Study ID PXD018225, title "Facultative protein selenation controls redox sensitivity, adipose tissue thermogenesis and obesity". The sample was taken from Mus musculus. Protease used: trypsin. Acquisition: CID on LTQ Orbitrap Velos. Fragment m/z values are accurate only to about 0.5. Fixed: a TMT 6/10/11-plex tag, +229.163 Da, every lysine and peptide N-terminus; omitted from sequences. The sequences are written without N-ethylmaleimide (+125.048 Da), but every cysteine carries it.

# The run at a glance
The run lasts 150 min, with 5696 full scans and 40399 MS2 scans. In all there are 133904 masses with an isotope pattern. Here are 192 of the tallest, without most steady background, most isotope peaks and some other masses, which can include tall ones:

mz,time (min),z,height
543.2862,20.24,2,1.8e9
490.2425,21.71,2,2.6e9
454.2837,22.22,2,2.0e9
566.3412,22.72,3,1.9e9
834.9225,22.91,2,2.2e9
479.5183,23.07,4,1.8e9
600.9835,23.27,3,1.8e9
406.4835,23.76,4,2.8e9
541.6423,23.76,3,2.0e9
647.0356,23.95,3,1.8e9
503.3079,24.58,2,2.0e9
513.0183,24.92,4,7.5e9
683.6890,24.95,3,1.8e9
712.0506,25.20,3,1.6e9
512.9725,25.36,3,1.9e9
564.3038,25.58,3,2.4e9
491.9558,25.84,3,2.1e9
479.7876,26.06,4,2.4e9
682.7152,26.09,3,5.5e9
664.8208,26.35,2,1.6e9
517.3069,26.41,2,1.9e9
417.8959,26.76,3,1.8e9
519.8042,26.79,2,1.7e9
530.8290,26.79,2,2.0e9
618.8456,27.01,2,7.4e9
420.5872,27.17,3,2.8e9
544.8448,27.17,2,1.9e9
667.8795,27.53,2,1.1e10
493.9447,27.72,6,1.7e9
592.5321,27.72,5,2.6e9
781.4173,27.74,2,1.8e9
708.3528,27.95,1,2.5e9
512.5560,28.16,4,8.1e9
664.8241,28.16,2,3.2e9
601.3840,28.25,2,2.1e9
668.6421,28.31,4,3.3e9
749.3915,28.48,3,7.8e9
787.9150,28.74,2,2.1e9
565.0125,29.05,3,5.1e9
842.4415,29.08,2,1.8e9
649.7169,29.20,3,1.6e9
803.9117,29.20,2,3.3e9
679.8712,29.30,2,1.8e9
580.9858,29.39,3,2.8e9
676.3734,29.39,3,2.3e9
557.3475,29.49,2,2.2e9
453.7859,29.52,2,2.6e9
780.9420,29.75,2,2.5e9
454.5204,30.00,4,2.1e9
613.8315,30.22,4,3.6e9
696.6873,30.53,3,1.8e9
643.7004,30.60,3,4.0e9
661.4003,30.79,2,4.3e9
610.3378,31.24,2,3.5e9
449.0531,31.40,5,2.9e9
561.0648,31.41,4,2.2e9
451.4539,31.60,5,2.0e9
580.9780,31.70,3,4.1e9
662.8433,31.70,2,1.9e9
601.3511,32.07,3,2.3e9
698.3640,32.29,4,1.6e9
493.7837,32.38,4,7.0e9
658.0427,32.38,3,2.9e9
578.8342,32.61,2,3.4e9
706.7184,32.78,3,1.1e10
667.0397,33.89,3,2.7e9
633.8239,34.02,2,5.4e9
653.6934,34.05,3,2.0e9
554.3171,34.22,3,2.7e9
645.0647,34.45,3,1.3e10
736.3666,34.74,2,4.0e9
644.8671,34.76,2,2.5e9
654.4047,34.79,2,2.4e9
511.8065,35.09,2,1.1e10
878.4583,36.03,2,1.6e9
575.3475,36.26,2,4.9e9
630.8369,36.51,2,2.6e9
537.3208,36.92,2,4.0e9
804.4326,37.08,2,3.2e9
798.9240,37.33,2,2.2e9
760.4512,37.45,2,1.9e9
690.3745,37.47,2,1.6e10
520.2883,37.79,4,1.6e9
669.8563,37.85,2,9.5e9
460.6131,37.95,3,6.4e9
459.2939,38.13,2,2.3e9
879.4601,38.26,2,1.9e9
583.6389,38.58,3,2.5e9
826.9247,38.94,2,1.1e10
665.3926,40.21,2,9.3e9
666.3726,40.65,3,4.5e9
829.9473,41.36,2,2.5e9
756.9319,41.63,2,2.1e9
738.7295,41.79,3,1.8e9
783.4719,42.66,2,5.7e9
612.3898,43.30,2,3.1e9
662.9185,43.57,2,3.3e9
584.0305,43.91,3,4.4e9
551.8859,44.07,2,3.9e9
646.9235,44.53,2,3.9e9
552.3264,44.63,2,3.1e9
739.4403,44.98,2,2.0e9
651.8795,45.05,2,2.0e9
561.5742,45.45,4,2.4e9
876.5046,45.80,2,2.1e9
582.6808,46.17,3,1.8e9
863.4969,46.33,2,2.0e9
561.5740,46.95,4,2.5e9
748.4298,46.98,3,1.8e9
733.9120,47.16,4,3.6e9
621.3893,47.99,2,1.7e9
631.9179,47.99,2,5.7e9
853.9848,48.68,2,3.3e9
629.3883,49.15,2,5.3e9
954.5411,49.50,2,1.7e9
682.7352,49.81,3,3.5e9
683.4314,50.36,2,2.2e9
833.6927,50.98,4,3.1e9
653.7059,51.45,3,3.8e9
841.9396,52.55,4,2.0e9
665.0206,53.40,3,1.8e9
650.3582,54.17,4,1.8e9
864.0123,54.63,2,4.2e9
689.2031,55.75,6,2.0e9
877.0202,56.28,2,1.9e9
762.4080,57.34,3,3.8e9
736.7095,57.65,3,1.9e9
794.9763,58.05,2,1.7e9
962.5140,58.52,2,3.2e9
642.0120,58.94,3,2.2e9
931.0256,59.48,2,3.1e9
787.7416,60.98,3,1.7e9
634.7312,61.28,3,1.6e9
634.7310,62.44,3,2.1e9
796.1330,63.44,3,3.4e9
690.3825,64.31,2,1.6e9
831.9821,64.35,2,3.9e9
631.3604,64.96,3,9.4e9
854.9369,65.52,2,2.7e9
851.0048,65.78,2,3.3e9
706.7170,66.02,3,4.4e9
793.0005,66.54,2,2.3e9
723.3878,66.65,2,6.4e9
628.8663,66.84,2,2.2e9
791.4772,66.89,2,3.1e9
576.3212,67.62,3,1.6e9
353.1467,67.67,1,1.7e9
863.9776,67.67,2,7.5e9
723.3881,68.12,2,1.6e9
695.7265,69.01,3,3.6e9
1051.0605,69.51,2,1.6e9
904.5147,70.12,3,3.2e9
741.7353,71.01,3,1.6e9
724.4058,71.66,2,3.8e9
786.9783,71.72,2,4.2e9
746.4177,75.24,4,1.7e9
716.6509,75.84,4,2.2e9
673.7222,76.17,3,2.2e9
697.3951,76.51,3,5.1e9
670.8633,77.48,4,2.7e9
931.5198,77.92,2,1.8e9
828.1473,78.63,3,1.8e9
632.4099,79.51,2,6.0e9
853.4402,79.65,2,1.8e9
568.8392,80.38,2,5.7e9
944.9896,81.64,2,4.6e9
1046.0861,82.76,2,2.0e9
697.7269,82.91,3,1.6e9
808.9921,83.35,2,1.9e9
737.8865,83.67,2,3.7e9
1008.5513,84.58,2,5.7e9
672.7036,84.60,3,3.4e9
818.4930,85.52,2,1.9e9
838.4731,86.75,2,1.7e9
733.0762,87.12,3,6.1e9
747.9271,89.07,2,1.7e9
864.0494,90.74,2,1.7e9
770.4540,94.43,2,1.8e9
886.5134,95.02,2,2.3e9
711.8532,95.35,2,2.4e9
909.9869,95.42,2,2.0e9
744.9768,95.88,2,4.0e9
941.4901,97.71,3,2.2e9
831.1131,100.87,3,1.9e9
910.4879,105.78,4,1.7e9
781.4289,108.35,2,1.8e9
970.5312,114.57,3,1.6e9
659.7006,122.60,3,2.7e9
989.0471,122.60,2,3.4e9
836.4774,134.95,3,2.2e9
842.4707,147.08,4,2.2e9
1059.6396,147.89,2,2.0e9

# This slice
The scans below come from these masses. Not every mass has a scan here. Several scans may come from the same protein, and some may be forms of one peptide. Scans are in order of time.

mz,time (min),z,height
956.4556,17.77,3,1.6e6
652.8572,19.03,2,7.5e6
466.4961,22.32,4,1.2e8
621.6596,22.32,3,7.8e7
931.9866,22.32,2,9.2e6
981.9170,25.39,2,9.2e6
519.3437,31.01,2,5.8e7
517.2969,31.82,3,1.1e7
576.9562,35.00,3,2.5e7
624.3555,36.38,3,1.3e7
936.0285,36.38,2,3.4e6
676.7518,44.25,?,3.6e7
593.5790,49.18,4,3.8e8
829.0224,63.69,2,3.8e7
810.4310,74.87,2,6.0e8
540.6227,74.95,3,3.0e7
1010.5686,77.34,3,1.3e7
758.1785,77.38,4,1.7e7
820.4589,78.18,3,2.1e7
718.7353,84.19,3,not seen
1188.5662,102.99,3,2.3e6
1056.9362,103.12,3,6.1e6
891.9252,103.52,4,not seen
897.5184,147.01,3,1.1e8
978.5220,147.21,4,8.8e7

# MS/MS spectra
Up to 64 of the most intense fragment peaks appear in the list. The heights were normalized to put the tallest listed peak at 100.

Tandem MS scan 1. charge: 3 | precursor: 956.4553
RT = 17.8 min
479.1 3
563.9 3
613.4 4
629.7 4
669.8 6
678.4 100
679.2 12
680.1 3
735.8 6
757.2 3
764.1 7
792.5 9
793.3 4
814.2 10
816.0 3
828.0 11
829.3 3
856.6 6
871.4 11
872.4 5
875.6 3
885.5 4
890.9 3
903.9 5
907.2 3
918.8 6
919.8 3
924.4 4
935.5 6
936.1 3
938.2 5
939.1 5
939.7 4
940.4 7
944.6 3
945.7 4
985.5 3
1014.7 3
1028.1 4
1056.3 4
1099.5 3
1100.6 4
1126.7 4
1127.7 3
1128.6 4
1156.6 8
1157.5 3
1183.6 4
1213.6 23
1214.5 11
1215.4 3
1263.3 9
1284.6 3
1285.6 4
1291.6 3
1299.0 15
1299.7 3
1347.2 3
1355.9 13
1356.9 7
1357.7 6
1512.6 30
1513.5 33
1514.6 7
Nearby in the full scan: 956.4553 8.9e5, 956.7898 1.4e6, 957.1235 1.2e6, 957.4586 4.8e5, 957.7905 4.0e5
Candidate peptides:
  GRPQSGGSGLGGDGGGGAGGCGGGSGGGVAPR - very strong, 99%
Fragment assignments:
613.4 y7
678.4 b13++
792.5 b17++
814.2 y20++ or y10
828.0 b18++
856.6 b19++
871.4 y11 or y22++
1099.5 y12
1100.6 y28++
1126.7 b10
1127.7 b10 isotope
1183.6 b11
1213.6 y14 or b28++
1263.3 b29++
1284.6 y15
1299.0 b30++
1347.2 b31++
1355.9 b13
1356.9 b13 isotope
1512.6 y19
1513.5 y19 isotope

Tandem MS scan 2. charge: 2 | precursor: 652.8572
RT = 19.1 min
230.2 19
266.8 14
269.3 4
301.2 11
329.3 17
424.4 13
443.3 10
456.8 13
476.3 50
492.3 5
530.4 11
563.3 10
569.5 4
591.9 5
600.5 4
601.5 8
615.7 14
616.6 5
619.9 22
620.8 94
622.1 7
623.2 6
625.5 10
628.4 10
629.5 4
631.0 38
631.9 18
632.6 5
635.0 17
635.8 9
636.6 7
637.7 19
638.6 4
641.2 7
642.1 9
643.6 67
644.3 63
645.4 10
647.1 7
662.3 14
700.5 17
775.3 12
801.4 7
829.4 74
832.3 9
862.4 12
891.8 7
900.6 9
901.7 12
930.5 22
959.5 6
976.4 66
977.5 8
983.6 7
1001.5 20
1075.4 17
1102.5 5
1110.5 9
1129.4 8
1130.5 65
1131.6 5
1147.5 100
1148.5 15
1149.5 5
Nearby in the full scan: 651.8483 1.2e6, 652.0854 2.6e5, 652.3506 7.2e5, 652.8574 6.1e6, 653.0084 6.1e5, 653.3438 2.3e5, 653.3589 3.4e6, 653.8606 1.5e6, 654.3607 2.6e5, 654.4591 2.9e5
Candidate peptides:
  VNSLGETAQ[Deamidated]R - very strong, 99%
Fragment assignments:
301.2 a1
329.3 b1
443.3 b2
476.3 y4
530.4 b3
643.6 precursor-H2O++
662.3 y6
700.5 b5
775.3 y7
801.4 a6
829.4 b6
862.4 y8
930.5 b7
959.5 y9-NH3
976.4 y9
977.5 y9 isotope
983.6 b8-H2O
1001.5 b8
1102.5 a9
1130.5 b9
1131.6 b9 isotope

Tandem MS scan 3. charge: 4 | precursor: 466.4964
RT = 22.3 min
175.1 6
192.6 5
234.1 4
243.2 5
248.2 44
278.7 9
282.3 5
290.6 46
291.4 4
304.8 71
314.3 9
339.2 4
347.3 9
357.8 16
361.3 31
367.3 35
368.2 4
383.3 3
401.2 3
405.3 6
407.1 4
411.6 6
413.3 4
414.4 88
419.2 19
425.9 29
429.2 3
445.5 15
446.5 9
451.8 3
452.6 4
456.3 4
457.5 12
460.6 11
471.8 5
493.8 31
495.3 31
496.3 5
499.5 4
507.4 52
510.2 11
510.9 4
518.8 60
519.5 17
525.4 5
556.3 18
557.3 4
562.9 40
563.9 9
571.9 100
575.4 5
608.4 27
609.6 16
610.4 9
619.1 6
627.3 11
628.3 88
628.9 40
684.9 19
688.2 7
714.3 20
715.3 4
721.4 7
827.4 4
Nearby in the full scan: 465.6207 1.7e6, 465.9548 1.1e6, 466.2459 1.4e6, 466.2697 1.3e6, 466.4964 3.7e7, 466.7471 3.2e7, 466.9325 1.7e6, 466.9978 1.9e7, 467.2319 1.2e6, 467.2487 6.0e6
Candidate peptides:
  HQLLEADISAHEDR - very strong, 99%
Fragment assignments:
175.1 y1
248.2 b2++
278.7 y4++
304.8 b3++
314.3 y5++
339.2 a1
357.8 y6++
361.3 b4++
367.3 b1
368.2 b1 isotope
401.2 y3-H2O
414.4 y7++
419.2 y3
425.9 b5++
471.8 y8++
495.3 b2
496.3 b2 isotope
507.4 y9++
518.8 b7++
556.3 y4
557.3 y4 isotope
571.9 y10++
575.4 b8++
608.4 b3
627.3 y5
628.3 y11++
684.9 y12++
714.3 y6
715.3 y6 isotope
721.4 b4
827.4 y7

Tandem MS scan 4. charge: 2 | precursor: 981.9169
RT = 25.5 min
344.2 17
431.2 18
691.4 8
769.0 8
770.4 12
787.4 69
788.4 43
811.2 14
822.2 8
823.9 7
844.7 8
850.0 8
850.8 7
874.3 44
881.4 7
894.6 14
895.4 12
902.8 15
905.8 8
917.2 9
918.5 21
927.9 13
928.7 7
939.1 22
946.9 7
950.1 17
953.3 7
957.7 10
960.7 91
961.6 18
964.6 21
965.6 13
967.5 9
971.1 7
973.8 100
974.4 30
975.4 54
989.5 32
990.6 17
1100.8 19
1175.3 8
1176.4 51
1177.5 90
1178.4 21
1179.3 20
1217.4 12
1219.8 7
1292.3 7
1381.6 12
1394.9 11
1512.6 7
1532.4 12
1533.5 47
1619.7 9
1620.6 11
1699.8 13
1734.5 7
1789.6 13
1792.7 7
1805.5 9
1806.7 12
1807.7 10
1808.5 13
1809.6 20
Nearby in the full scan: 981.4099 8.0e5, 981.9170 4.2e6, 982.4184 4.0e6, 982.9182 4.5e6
Candidate peptides:
  NSPSGDSDCYMNYR - strong, 90%
Fragment assignments:
344.2 b1
431.2 b2
770.4 b6-NH3
787.4 b6
788.4 b6 isotope
874.3 b7
973.8 precursor-NH3++
974.4 y6
989.5 b8
990.6 b8 isotope
1176.4 y8
1217.4 b9
1532.4 y12
1619.7 y13
1620.6 y13 isotope

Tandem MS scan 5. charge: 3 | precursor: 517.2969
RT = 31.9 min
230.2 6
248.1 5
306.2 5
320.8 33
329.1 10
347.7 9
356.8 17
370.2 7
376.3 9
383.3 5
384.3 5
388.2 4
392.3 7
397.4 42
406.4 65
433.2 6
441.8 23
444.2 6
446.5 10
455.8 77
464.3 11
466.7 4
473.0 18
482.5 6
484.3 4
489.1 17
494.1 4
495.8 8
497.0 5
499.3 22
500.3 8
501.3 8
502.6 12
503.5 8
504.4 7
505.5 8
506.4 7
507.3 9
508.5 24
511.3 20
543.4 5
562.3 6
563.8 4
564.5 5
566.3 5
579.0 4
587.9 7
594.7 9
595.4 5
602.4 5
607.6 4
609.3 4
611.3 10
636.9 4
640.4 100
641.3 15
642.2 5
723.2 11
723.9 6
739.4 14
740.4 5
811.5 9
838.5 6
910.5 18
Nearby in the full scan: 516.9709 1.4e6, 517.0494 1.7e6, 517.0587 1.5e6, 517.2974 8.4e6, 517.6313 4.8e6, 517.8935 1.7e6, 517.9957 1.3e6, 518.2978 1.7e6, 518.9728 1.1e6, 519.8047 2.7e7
Candidate peptides:
  PHFTVVPVDGPR - very strong, 99%
Fragment assignments:
320.8 y6++
329.1 y3
356.8 b4++
370.2 y7++
406.4 b5++
444.2 y4
455.8 b6++
464.3 b2
511.3 precursor-H2O+++
543.4 y5
611.3 b3 or b9++
640.4 y6
641.3 y6 isotope
739.4 y7
740.4 y7 isotope
811.5 b5
838.5 y8
910.5 b6

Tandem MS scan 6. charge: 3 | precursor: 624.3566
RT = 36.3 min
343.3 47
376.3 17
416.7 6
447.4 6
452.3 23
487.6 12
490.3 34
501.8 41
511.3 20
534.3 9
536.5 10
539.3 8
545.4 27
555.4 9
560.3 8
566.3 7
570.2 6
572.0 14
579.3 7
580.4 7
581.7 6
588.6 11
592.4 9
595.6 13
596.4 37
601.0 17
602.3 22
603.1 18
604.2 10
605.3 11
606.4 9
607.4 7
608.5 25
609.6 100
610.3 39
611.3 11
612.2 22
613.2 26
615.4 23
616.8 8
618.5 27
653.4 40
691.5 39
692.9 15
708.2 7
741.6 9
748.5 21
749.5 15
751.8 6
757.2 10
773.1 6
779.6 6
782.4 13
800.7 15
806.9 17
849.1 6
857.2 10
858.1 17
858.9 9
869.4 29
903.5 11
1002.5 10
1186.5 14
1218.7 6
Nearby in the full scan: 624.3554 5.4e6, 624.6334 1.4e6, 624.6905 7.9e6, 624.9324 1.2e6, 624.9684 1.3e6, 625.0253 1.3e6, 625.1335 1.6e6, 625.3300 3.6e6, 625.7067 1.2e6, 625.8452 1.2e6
Candidate peptides:
  RALDFAVSEYNK - very strong, 99%
Fragment assignments:
343.3 b4++
376.3 y1
416.7 b5++
452.3 b6++
490.3 y2
501.8 b7++
536.5 b8-H2O++
545.4 b8++
570.2 b3
601.0 b9-H2O++
609.6 b9++
618.5 precursor-H2O+++
653.4 y3
691.5 b10++
708.2 y10++
748.5 b11++
782.4 y4
869.4 y5
903.5 b6
1002.5 b7
1186.5 y8
1218.7 b9

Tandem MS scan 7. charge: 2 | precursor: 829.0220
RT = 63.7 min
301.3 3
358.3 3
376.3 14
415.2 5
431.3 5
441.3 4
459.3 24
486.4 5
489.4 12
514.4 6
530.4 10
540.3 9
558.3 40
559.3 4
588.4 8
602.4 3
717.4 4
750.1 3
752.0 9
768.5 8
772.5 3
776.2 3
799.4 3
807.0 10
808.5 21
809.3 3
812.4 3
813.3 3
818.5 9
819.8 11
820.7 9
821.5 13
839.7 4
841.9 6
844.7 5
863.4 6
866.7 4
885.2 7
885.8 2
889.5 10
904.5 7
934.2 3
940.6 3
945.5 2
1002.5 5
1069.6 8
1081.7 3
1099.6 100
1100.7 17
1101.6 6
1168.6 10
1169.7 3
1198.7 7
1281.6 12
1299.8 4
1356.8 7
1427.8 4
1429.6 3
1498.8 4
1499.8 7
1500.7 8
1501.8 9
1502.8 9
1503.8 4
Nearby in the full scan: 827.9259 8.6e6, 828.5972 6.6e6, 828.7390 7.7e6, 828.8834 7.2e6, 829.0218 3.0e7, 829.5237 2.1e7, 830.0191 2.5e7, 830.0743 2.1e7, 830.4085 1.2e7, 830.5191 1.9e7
Candidate peptides:
  AGTVPLATEVLK - very strong, 99%
Fragment assignments:
301.3 b1
376.3 y1
431.3 a3
441.3 b3-H2O
459.3 b3
489.4 y2
530.4 a4
540.3 b4-H2O
558.3 b4
559.3 b4 isotope
588.4 y3
717.4 y4
768.5 b6
818.5 y5
819.8 precursor-H2O++
821.5 b7-H2O
889.5 y6
940.6 b8
1069.6 b9
1081.7 y8-H2O
1099.6 y8
1100.7 y8 isotope
1168.6 b10
1169.7 b10 isotope
1198.7 y9
1281.6 b11
1299.8 y10
1356.8 y11

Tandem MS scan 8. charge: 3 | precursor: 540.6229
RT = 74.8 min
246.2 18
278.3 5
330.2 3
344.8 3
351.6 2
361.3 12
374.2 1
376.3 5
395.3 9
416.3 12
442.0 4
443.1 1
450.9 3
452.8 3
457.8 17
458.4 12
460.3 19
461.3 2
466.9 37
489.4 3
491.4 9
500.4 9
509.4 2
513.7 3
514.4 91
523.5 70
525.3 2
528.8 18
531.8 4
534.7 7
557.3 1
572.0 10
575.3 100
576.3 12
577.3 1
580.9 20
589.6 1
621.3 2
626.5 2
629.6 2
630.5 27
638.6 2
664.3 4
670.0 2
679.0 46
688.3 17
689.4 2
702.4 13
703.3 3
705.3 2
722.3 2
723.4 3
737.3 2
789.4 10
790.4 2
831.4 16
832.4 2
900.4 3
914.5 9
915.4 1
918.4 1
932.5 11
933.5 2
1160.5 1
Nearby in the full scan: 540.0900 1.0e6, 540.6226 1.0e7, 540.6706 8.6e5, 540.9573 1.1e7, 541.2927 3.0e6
Candidate peptides:
  DLPFETLDVDAR - very strong, 99%
Fragment assignments:
246.2 y2
278.3 b3++
344.8 y6++
361.3 y3
395.3 y7++
416.3 b5++
450.9 y8-H2O++
457.8 b6-H2O++
460.3 y4
461.3 y4 isotope
466.9 b6++
514.4 b7-H2O++
523.5 b7++
534.7 precursor-H2O+++
572.0 b8-H2O++
575.3 y5
576.3 y5 isotope
580.9 b8++
621.3 b9-H2O++
630.5 b9++
679.0 b10-H2O++
688.3 y6
689.4 y6 isotope
702.4 b4
703.3 b4 isotope
723.4 b11++
789.4 y7
790.4 y7 isotope
831.4 b5
832.4 b5 isotope
900.4 y8-H2O
914.5 b6-H2O
915.4 b6-H2O isotope
932.5 b6
933.5 b6 isotope

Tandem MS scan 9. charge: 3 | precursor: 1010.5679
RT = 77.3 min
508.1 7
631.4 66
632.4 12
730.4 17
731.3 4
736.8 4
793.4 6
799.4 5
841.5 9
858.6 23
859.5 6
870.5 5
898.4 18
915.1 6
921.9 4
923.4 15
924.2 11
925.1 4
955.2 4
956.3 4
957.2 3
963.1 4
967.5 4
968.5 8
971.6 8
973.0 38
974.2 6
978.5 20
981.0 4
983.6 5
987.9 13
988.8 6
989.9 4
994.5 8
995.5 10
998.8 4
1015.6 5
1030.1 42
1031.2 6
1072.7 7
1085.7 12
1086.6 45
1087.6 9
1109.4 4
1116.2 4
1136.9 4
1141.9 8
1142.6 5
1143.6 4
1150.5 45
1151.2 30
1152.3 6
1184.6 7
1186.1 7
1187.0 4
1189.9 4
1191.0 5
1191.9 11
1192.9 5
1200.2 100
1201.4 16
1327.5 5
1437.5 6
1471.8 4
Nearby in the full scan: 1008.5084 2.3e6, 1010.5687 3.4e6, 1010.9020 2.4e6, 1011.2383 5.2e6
Candidate peptides:
  LSLKDTPEENMEVNIQVPSAK - very strong, 99%
Fragment assignments:
631.4 y4
632.4 y4 isotope
730.4 y5
731.3 y5 isotope
793.4 b10++
841.5 y6-NH3
858.6 y6
859.5 y6 isotope
923.4 b12++
971.6 y7
973.0 b13++
1015.6 b5
1030.1 b14++
1085.7 y8
1086.6 b15++
1141.9 b16-H2O++
1150.5 b16++
1184.6 y9
1200.2 b17++
1471.8 b9

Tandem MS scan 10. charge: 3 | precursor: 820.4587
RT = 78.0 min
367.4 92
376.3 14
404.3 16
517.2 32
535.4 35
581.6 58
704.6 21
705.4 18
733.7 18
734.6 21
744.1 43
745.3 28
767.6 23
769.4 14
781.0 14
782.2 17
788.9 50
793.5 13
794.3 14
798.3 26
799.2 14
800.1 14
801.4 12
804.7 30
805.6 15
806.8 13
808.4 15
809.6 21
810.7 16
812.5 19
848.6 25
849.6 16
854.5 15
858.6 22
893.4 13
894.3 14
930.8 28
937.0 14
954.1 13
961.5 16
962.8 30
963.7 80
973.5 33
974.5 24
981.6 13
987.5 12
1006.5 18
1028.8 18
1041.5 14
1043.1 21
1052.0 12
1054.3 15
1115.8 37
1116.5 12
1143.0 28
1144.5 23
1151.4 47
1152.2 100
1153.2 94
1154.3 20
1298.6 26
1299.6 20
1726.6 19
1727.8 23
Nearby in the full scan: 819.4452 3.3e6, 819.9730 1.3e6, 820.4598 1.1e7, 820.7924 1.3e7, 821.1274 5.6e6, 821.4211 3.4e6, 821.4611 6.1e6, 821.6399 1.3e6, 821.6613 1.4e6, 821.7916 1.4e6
Candidate peptides:
  SSMPLCPIDEAIDKK - very strong, 99%
Fragment assignments:
367.4 y2++
376.3 y1
404.3 b2
517.2 b3-H2O or y5++
535.4 b3
581.6 y6++
733.7 y2
744.1 y9++
848.6 y3
849.6 y3 isotope
954.1 y12-H2O++
961.5 y4
962.8 y12++
973.5 b6
974.5 b6 isotope
1028.8 y13++
1298.6 b9
1299.6 b9 isotope
1726.6 b13
1727.8 b13 isotope

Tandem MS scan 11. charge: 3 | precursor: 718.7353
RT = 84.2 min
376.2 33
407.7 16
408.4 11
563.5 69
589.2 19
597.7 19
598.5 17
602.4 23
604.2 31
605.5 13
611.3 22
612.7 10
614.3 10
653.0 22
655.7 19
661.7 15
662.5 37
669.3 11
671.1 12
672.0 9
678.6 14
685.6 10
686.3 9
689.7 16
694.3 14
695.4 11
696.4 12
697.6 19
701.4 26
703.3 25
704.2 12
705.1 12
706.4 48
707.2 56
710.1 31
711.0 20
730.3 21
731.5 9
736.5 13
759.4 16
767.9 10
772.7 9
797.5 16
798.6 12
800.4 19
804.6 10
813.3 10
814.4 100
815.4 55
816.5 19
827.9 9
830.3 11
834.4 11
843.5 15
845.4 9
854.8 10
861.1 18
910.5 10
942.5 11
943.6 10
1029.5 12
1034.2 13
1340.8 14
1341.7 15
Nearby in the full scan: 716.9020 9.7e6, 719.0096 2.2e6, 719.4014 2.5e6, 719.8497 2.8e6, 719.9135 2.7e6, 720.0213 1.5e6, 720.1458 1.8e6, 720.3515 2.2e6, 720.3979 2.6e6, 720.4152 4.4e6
Candidate peptides:
  NPAVWLNTSQPLCK - very strong, 99%
Fragment assignments:
376.2 y1
407.7 y4++
563.5 b8++
604.2 y2
611.3 b4
772.7 y10++
797.5 b5
814.4 y4
815.4 y4 isotope
910.5 b6
942.5 y5
1029.5 y6

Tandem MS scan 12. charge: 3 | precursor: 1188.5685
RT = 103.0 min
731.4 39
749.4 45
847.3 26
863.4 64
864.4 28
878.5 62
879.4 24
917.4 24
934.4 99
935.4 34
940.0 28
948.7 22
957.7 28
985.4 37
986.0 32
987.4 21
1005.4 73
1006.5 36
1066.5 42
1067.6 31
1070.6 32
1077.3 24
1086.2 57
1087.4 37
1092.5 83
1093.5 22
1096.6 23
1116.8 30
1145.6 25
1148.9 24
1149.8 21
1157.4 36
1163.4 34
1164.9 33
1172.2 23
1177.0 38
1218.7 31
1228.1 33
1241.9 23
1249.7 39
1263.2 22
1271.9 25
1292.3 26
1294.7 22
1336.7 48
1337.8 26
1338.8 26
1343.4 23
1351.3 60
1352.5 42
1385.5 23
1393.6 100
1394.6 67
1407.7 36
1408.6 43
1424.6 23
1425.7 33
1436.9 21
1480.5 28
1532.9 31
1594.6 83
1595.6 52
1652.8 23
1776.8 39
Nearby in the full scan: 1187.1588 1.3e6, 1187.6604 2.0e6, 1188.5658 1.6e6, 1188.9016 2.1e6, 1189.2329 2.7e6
Candidate peptides:
  GSDELFSTCVSNGPFIMSSSASAANGNDSK - very strong, 99%
Fragment assignments:
731.4 b5
749.4 y5
863.4 y6
864.4 y6 isotope
878.5 b6
879.4 b6 isotope
917.4 y7-NH3
934.4 y7
935.4 y7 isotope
948.7 b15++
985.4 y18++
1005.4 y8
1006.5 y8 isotope
1066.5 b8
1067.6 b8 isotope
1070.6 b17++
1086.2 y20++
1092.5 y9
1093.5 y9 isotope
1145.6 y10-H2O
1157.4 b19++
1163.4 y10
1249.7 y22++
1294.7 b9
1343.4 y24++
1351.3 b24++
1393.6 b10
1394.6 b10 isotope
1408.6 b25++
1424.6 y13
1436.9 b26++
1480.5 b11
1594.6 b12 or b29++

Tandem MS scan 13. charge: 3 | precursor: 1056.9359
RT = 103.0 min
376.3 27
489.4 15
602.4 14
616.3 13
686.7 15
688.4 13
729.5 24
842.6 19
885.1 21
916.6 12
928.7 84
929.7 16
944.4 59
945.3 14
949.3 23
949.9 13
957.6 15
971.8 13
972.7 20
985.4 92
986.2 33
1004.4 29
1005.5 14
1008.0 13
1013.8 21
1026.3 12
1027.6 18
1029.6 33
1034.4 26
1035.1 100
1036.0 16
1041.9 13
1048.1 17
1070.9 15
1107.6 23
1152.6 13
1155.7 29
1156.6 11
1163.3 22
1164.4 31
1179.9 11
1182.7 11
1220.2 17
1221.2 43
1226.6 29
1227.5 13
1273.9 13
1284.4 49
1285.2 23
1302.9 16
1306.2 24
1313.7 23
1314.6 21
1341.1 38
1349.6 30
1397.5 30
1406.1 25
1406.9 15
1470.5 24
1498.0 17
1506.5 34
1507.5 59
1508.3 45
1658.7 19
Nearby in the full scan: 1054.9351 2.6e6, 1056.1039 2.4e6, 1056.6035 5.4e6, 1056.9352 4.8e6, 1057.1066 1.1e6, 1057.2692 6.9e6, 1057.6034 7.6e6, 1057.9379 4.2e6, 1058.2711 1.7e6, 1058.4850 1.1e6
Candidate peptides:
  EISGIINAQASPKEECALEIIK - very strong, 99%
Fragment assignments:
376.3 y1
489.4 y2
602.4 y3
616.3 b4
729.5 b5
842.6 b6
928.7 y11++
949.3 b14++
1008.0 y13++
1013.8 b15++
1027.6 b8
1107.6 y15++
1155.7 b9
1156.6 b9 isotope
1163.3 b17++
1164.4 y16++
1221.2 y17++
1226.6 b10
1227.5 b10 isotope
1284.4 b19++
1313.7 b11
1314.6 b11 isotope
1341.1 b20++
1349.6 y20++
1397.5 b21++
1406.1 y21++

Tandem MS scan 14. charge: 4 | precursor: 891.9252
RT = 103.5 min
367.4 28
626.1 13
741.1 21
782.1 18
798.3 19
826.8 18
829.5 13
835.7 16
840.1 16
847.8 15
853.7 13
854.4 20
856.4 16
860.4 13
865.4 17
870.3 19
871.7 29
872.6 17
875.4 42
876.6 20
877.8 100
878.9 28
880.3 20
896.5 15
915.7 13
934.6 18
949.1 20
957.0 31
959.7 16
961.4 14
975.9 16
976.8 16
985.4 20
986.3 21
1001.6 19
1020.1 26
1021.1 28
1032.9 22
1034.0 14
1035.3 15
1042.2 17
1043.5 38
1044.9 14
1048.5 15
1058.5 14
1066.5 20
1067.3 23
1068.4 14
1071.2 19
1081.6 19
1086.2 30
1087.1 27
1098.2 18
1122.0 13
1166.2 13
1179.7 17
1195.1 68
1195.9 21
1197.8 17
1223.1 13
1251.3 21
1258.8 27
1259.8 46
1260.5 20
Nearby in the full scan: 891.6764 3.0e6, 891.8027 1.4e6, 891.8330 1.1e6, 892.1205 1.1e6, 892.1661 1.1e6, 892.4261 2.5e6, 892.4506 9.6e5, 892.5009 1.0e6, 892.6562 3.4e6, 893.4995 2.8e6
Candidate peptides:
  GSDELFSTCVSN[Deamidated]GPFIMSSSASAANGNDSK - weak, 45%
Fragment assignments:
860.4 b6-H2O
875.4 b14++
934.6 y7
949.1 b15++
957.0 y17++
985.4 y18++
1048.5 b8-H2O
1066.5 b8
1071.2 b17++
1086.2 y20++

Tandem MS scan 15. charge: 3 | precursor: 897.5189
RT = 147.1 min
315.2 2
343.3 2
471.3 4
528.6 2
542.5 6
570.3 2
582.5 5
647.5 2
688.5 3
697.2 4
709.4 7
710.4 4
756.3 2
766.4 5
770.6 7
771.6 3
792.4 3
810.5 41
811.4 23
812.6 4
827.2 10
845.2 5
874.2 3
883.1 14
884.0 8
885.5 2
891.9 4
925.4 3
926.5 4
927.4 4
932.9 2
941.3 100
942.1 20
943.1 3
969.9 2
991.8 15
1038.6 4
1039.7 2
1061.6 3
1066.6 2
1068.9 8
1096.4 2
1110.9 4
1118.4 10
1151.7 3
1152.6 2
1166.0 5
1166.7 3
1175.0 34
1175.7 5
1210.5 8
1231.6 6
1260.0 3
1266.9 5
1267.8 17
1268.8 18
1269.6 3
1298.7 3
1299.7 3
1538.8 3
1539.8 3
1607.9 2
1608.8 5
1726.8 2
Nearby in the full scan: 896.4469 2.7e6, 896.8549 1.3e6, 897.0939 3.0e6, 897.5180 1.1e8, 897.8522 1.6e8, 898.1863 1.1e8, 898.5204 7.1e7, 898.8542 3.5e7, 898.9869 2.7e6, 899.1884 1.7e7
Candidate peptides:
  IQVCERPLVFLLDTPGVLAPR - very strong, 99%
Fragment assignments:
315.2 a1
471.3 b2
570.3 b3
709.4 y7
792.4 y8-H2O
810.5 y8
811.4 y8 isotope
827.2 b11++
925.4 y9
927.4 b5
941.3 b13++
991.8 b14++
1038.6 y10
1039.7 y10 isotope
1066.6 b6-NH3
1110.9 y19++
1118.4 b17++
1151.7 y11
1152.6 y11 isotope
1175.0 y20++ or b18++
1210.5 b19++
1298.7 y12
1299.7 y12 isotope
1607.9 y15

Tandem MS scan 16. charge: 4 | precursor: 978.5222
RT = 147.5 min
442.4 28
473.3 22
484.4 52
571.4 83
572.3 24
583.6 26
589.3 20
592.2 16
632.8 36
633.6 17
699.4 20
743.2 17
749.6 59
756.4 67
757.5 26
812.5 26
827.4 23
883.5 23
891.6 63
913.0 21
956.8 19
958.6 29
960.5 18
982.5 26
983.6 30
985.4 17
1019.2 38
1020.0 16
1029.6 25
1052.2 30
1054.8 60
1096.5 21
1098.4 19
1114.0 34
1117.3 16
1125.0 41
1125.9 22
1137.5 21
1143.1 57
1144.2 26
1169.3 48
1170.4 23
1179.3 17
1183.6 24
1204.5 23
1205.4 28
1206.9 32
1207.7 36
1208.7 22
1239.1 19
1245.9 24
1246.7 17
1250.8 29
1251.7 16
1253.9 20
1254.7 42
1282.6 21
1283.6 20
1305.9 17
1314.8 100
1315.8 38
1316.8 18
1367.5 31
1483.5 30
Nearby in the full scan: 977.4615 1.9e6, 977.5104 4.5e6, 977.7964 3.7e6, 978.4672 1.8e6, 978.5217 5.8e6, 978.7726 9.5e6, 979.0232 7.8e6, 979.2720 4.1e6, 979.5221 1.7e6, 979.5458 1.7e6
Candidate peptides:
  AQAALQAVNSVQSGNLALAASAAAVDAGMAMAGQSPVLR as its M+1 isotope - strong, 90%
Fragment assignments:
484.4 y4
571.4 y5 or b4
699.4 y6
749.6 b13++
756.4 y7
757.5 y7 isotope
812.5 b6
827.4 y8
883.5 b7
891.6 b16++
958.6 y9
982.5 b8
1019.2 b19++
1029.6 y10 or y22++
1054.8 b20++
1098.4 b21++
1125.0 b22-H2O++
1169.3 b23++
1183.6 b10
1206.9 y26++
1250.8 y27++
1254.7 b25++
1305.9 y28-H2O++
1314.8 y28++

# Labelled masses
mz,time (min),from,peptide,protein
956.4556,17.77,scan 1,GRPQSGGSGLGGDGGGGAGGCGGGSGGGVAPR,Mbd2
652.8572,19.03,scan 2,VNSLGETAQ[Deamidated]R,Sptan1
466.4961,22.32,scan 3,HQLLEADISAHEDR,Sptan1
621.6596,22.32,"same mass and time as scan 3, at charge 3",HQLLEADISAHEDR,Sptan1
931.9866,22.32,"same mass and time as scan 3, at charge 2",HQLLEADISAHEDR,Sptan1
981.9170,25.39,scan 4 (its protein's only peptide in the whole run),NSPSGDSDCYMNYR,Lrrc25 (rests on one peptide)
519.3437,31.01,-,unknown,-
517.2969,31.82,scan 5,PHFTVVPVDGPR,Slc12a4
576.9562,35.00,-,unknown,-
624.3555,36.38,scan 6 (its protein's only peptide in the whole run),RALDFAVSEYNK,Cst3 (rests on one peptide)
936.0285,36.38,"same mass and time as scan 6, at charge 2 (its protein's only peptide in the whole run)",RALDFAVSEYNK,Cst3 (rests on one peptide)
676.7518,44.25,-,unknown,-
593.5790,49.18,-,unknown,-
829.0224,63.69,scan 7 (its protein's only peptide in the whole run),AGTVPLATEVLK,Plekha2 (rests on one peptide)
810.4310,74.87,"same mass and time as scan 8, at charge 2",DLPFETLDVDAR,Mrpl39
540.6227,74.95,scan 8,DLPFETLDVDAR,Mrpl39
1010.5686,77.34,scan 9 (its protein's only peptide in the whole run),LSLKDTPEENMEVNIQVPSAK,Ahnak2 (rests on one peptide)
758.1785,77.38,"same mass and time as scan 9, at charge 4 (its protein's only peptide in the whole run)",LSLKDTPEENMEVNIQVPSAK,Ahnak2 (rests on one peptide)
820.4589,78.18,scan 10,SSMPLCPIDEAIDKK,Retn
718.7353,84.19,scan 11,NPAVWLNTSQPLCK,Mbd2
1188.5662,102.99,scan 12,GSDELFSTCVSNGPFIMSSSASAANGNDSK,Ptbp1
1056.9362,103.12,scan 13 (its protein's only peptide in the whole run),EISGIINAQASPKEECALEIIK,Hsd11b1 (rests on one peptide)
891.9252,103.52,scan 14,GSDELFSTCVSN[Deamidated]GPFIMSSSASAANGNDSK (only a guess),"Ptbp1, if the peptide is right"
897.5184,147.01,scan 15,IQVCERPLVFLLDTPGVLAPR,Mtg1
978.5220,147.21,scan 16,AQAALQAVNSVQSGNLALAASAAAVDAGMAMAGQSPVLR as its M+1 isotope,Ptbp1

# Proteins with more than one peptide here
- Scans 1 and 11: 2 peptides of Methyl-CpG-binding domain protein 2 (Mbd2, Q9Z2E1). These scans cover residues 95-126 and 350-363 of its 414 residues.
- Scans 2 and 3: 2 peptides of Spectrin alpha chain, non-erythrocytic 1 (Sptan1, P16546). These scans cover residues 1289-1298 and 1700-1713 of its 2472 residues.
- Scans 12 and 16: 2 peptides of Polypyrimidine tract-binding protein 1 (Ptbp1, P17225). These scans cover residues 15-44 and 146-184 of its 555 residues. Scan 14 may belong here too.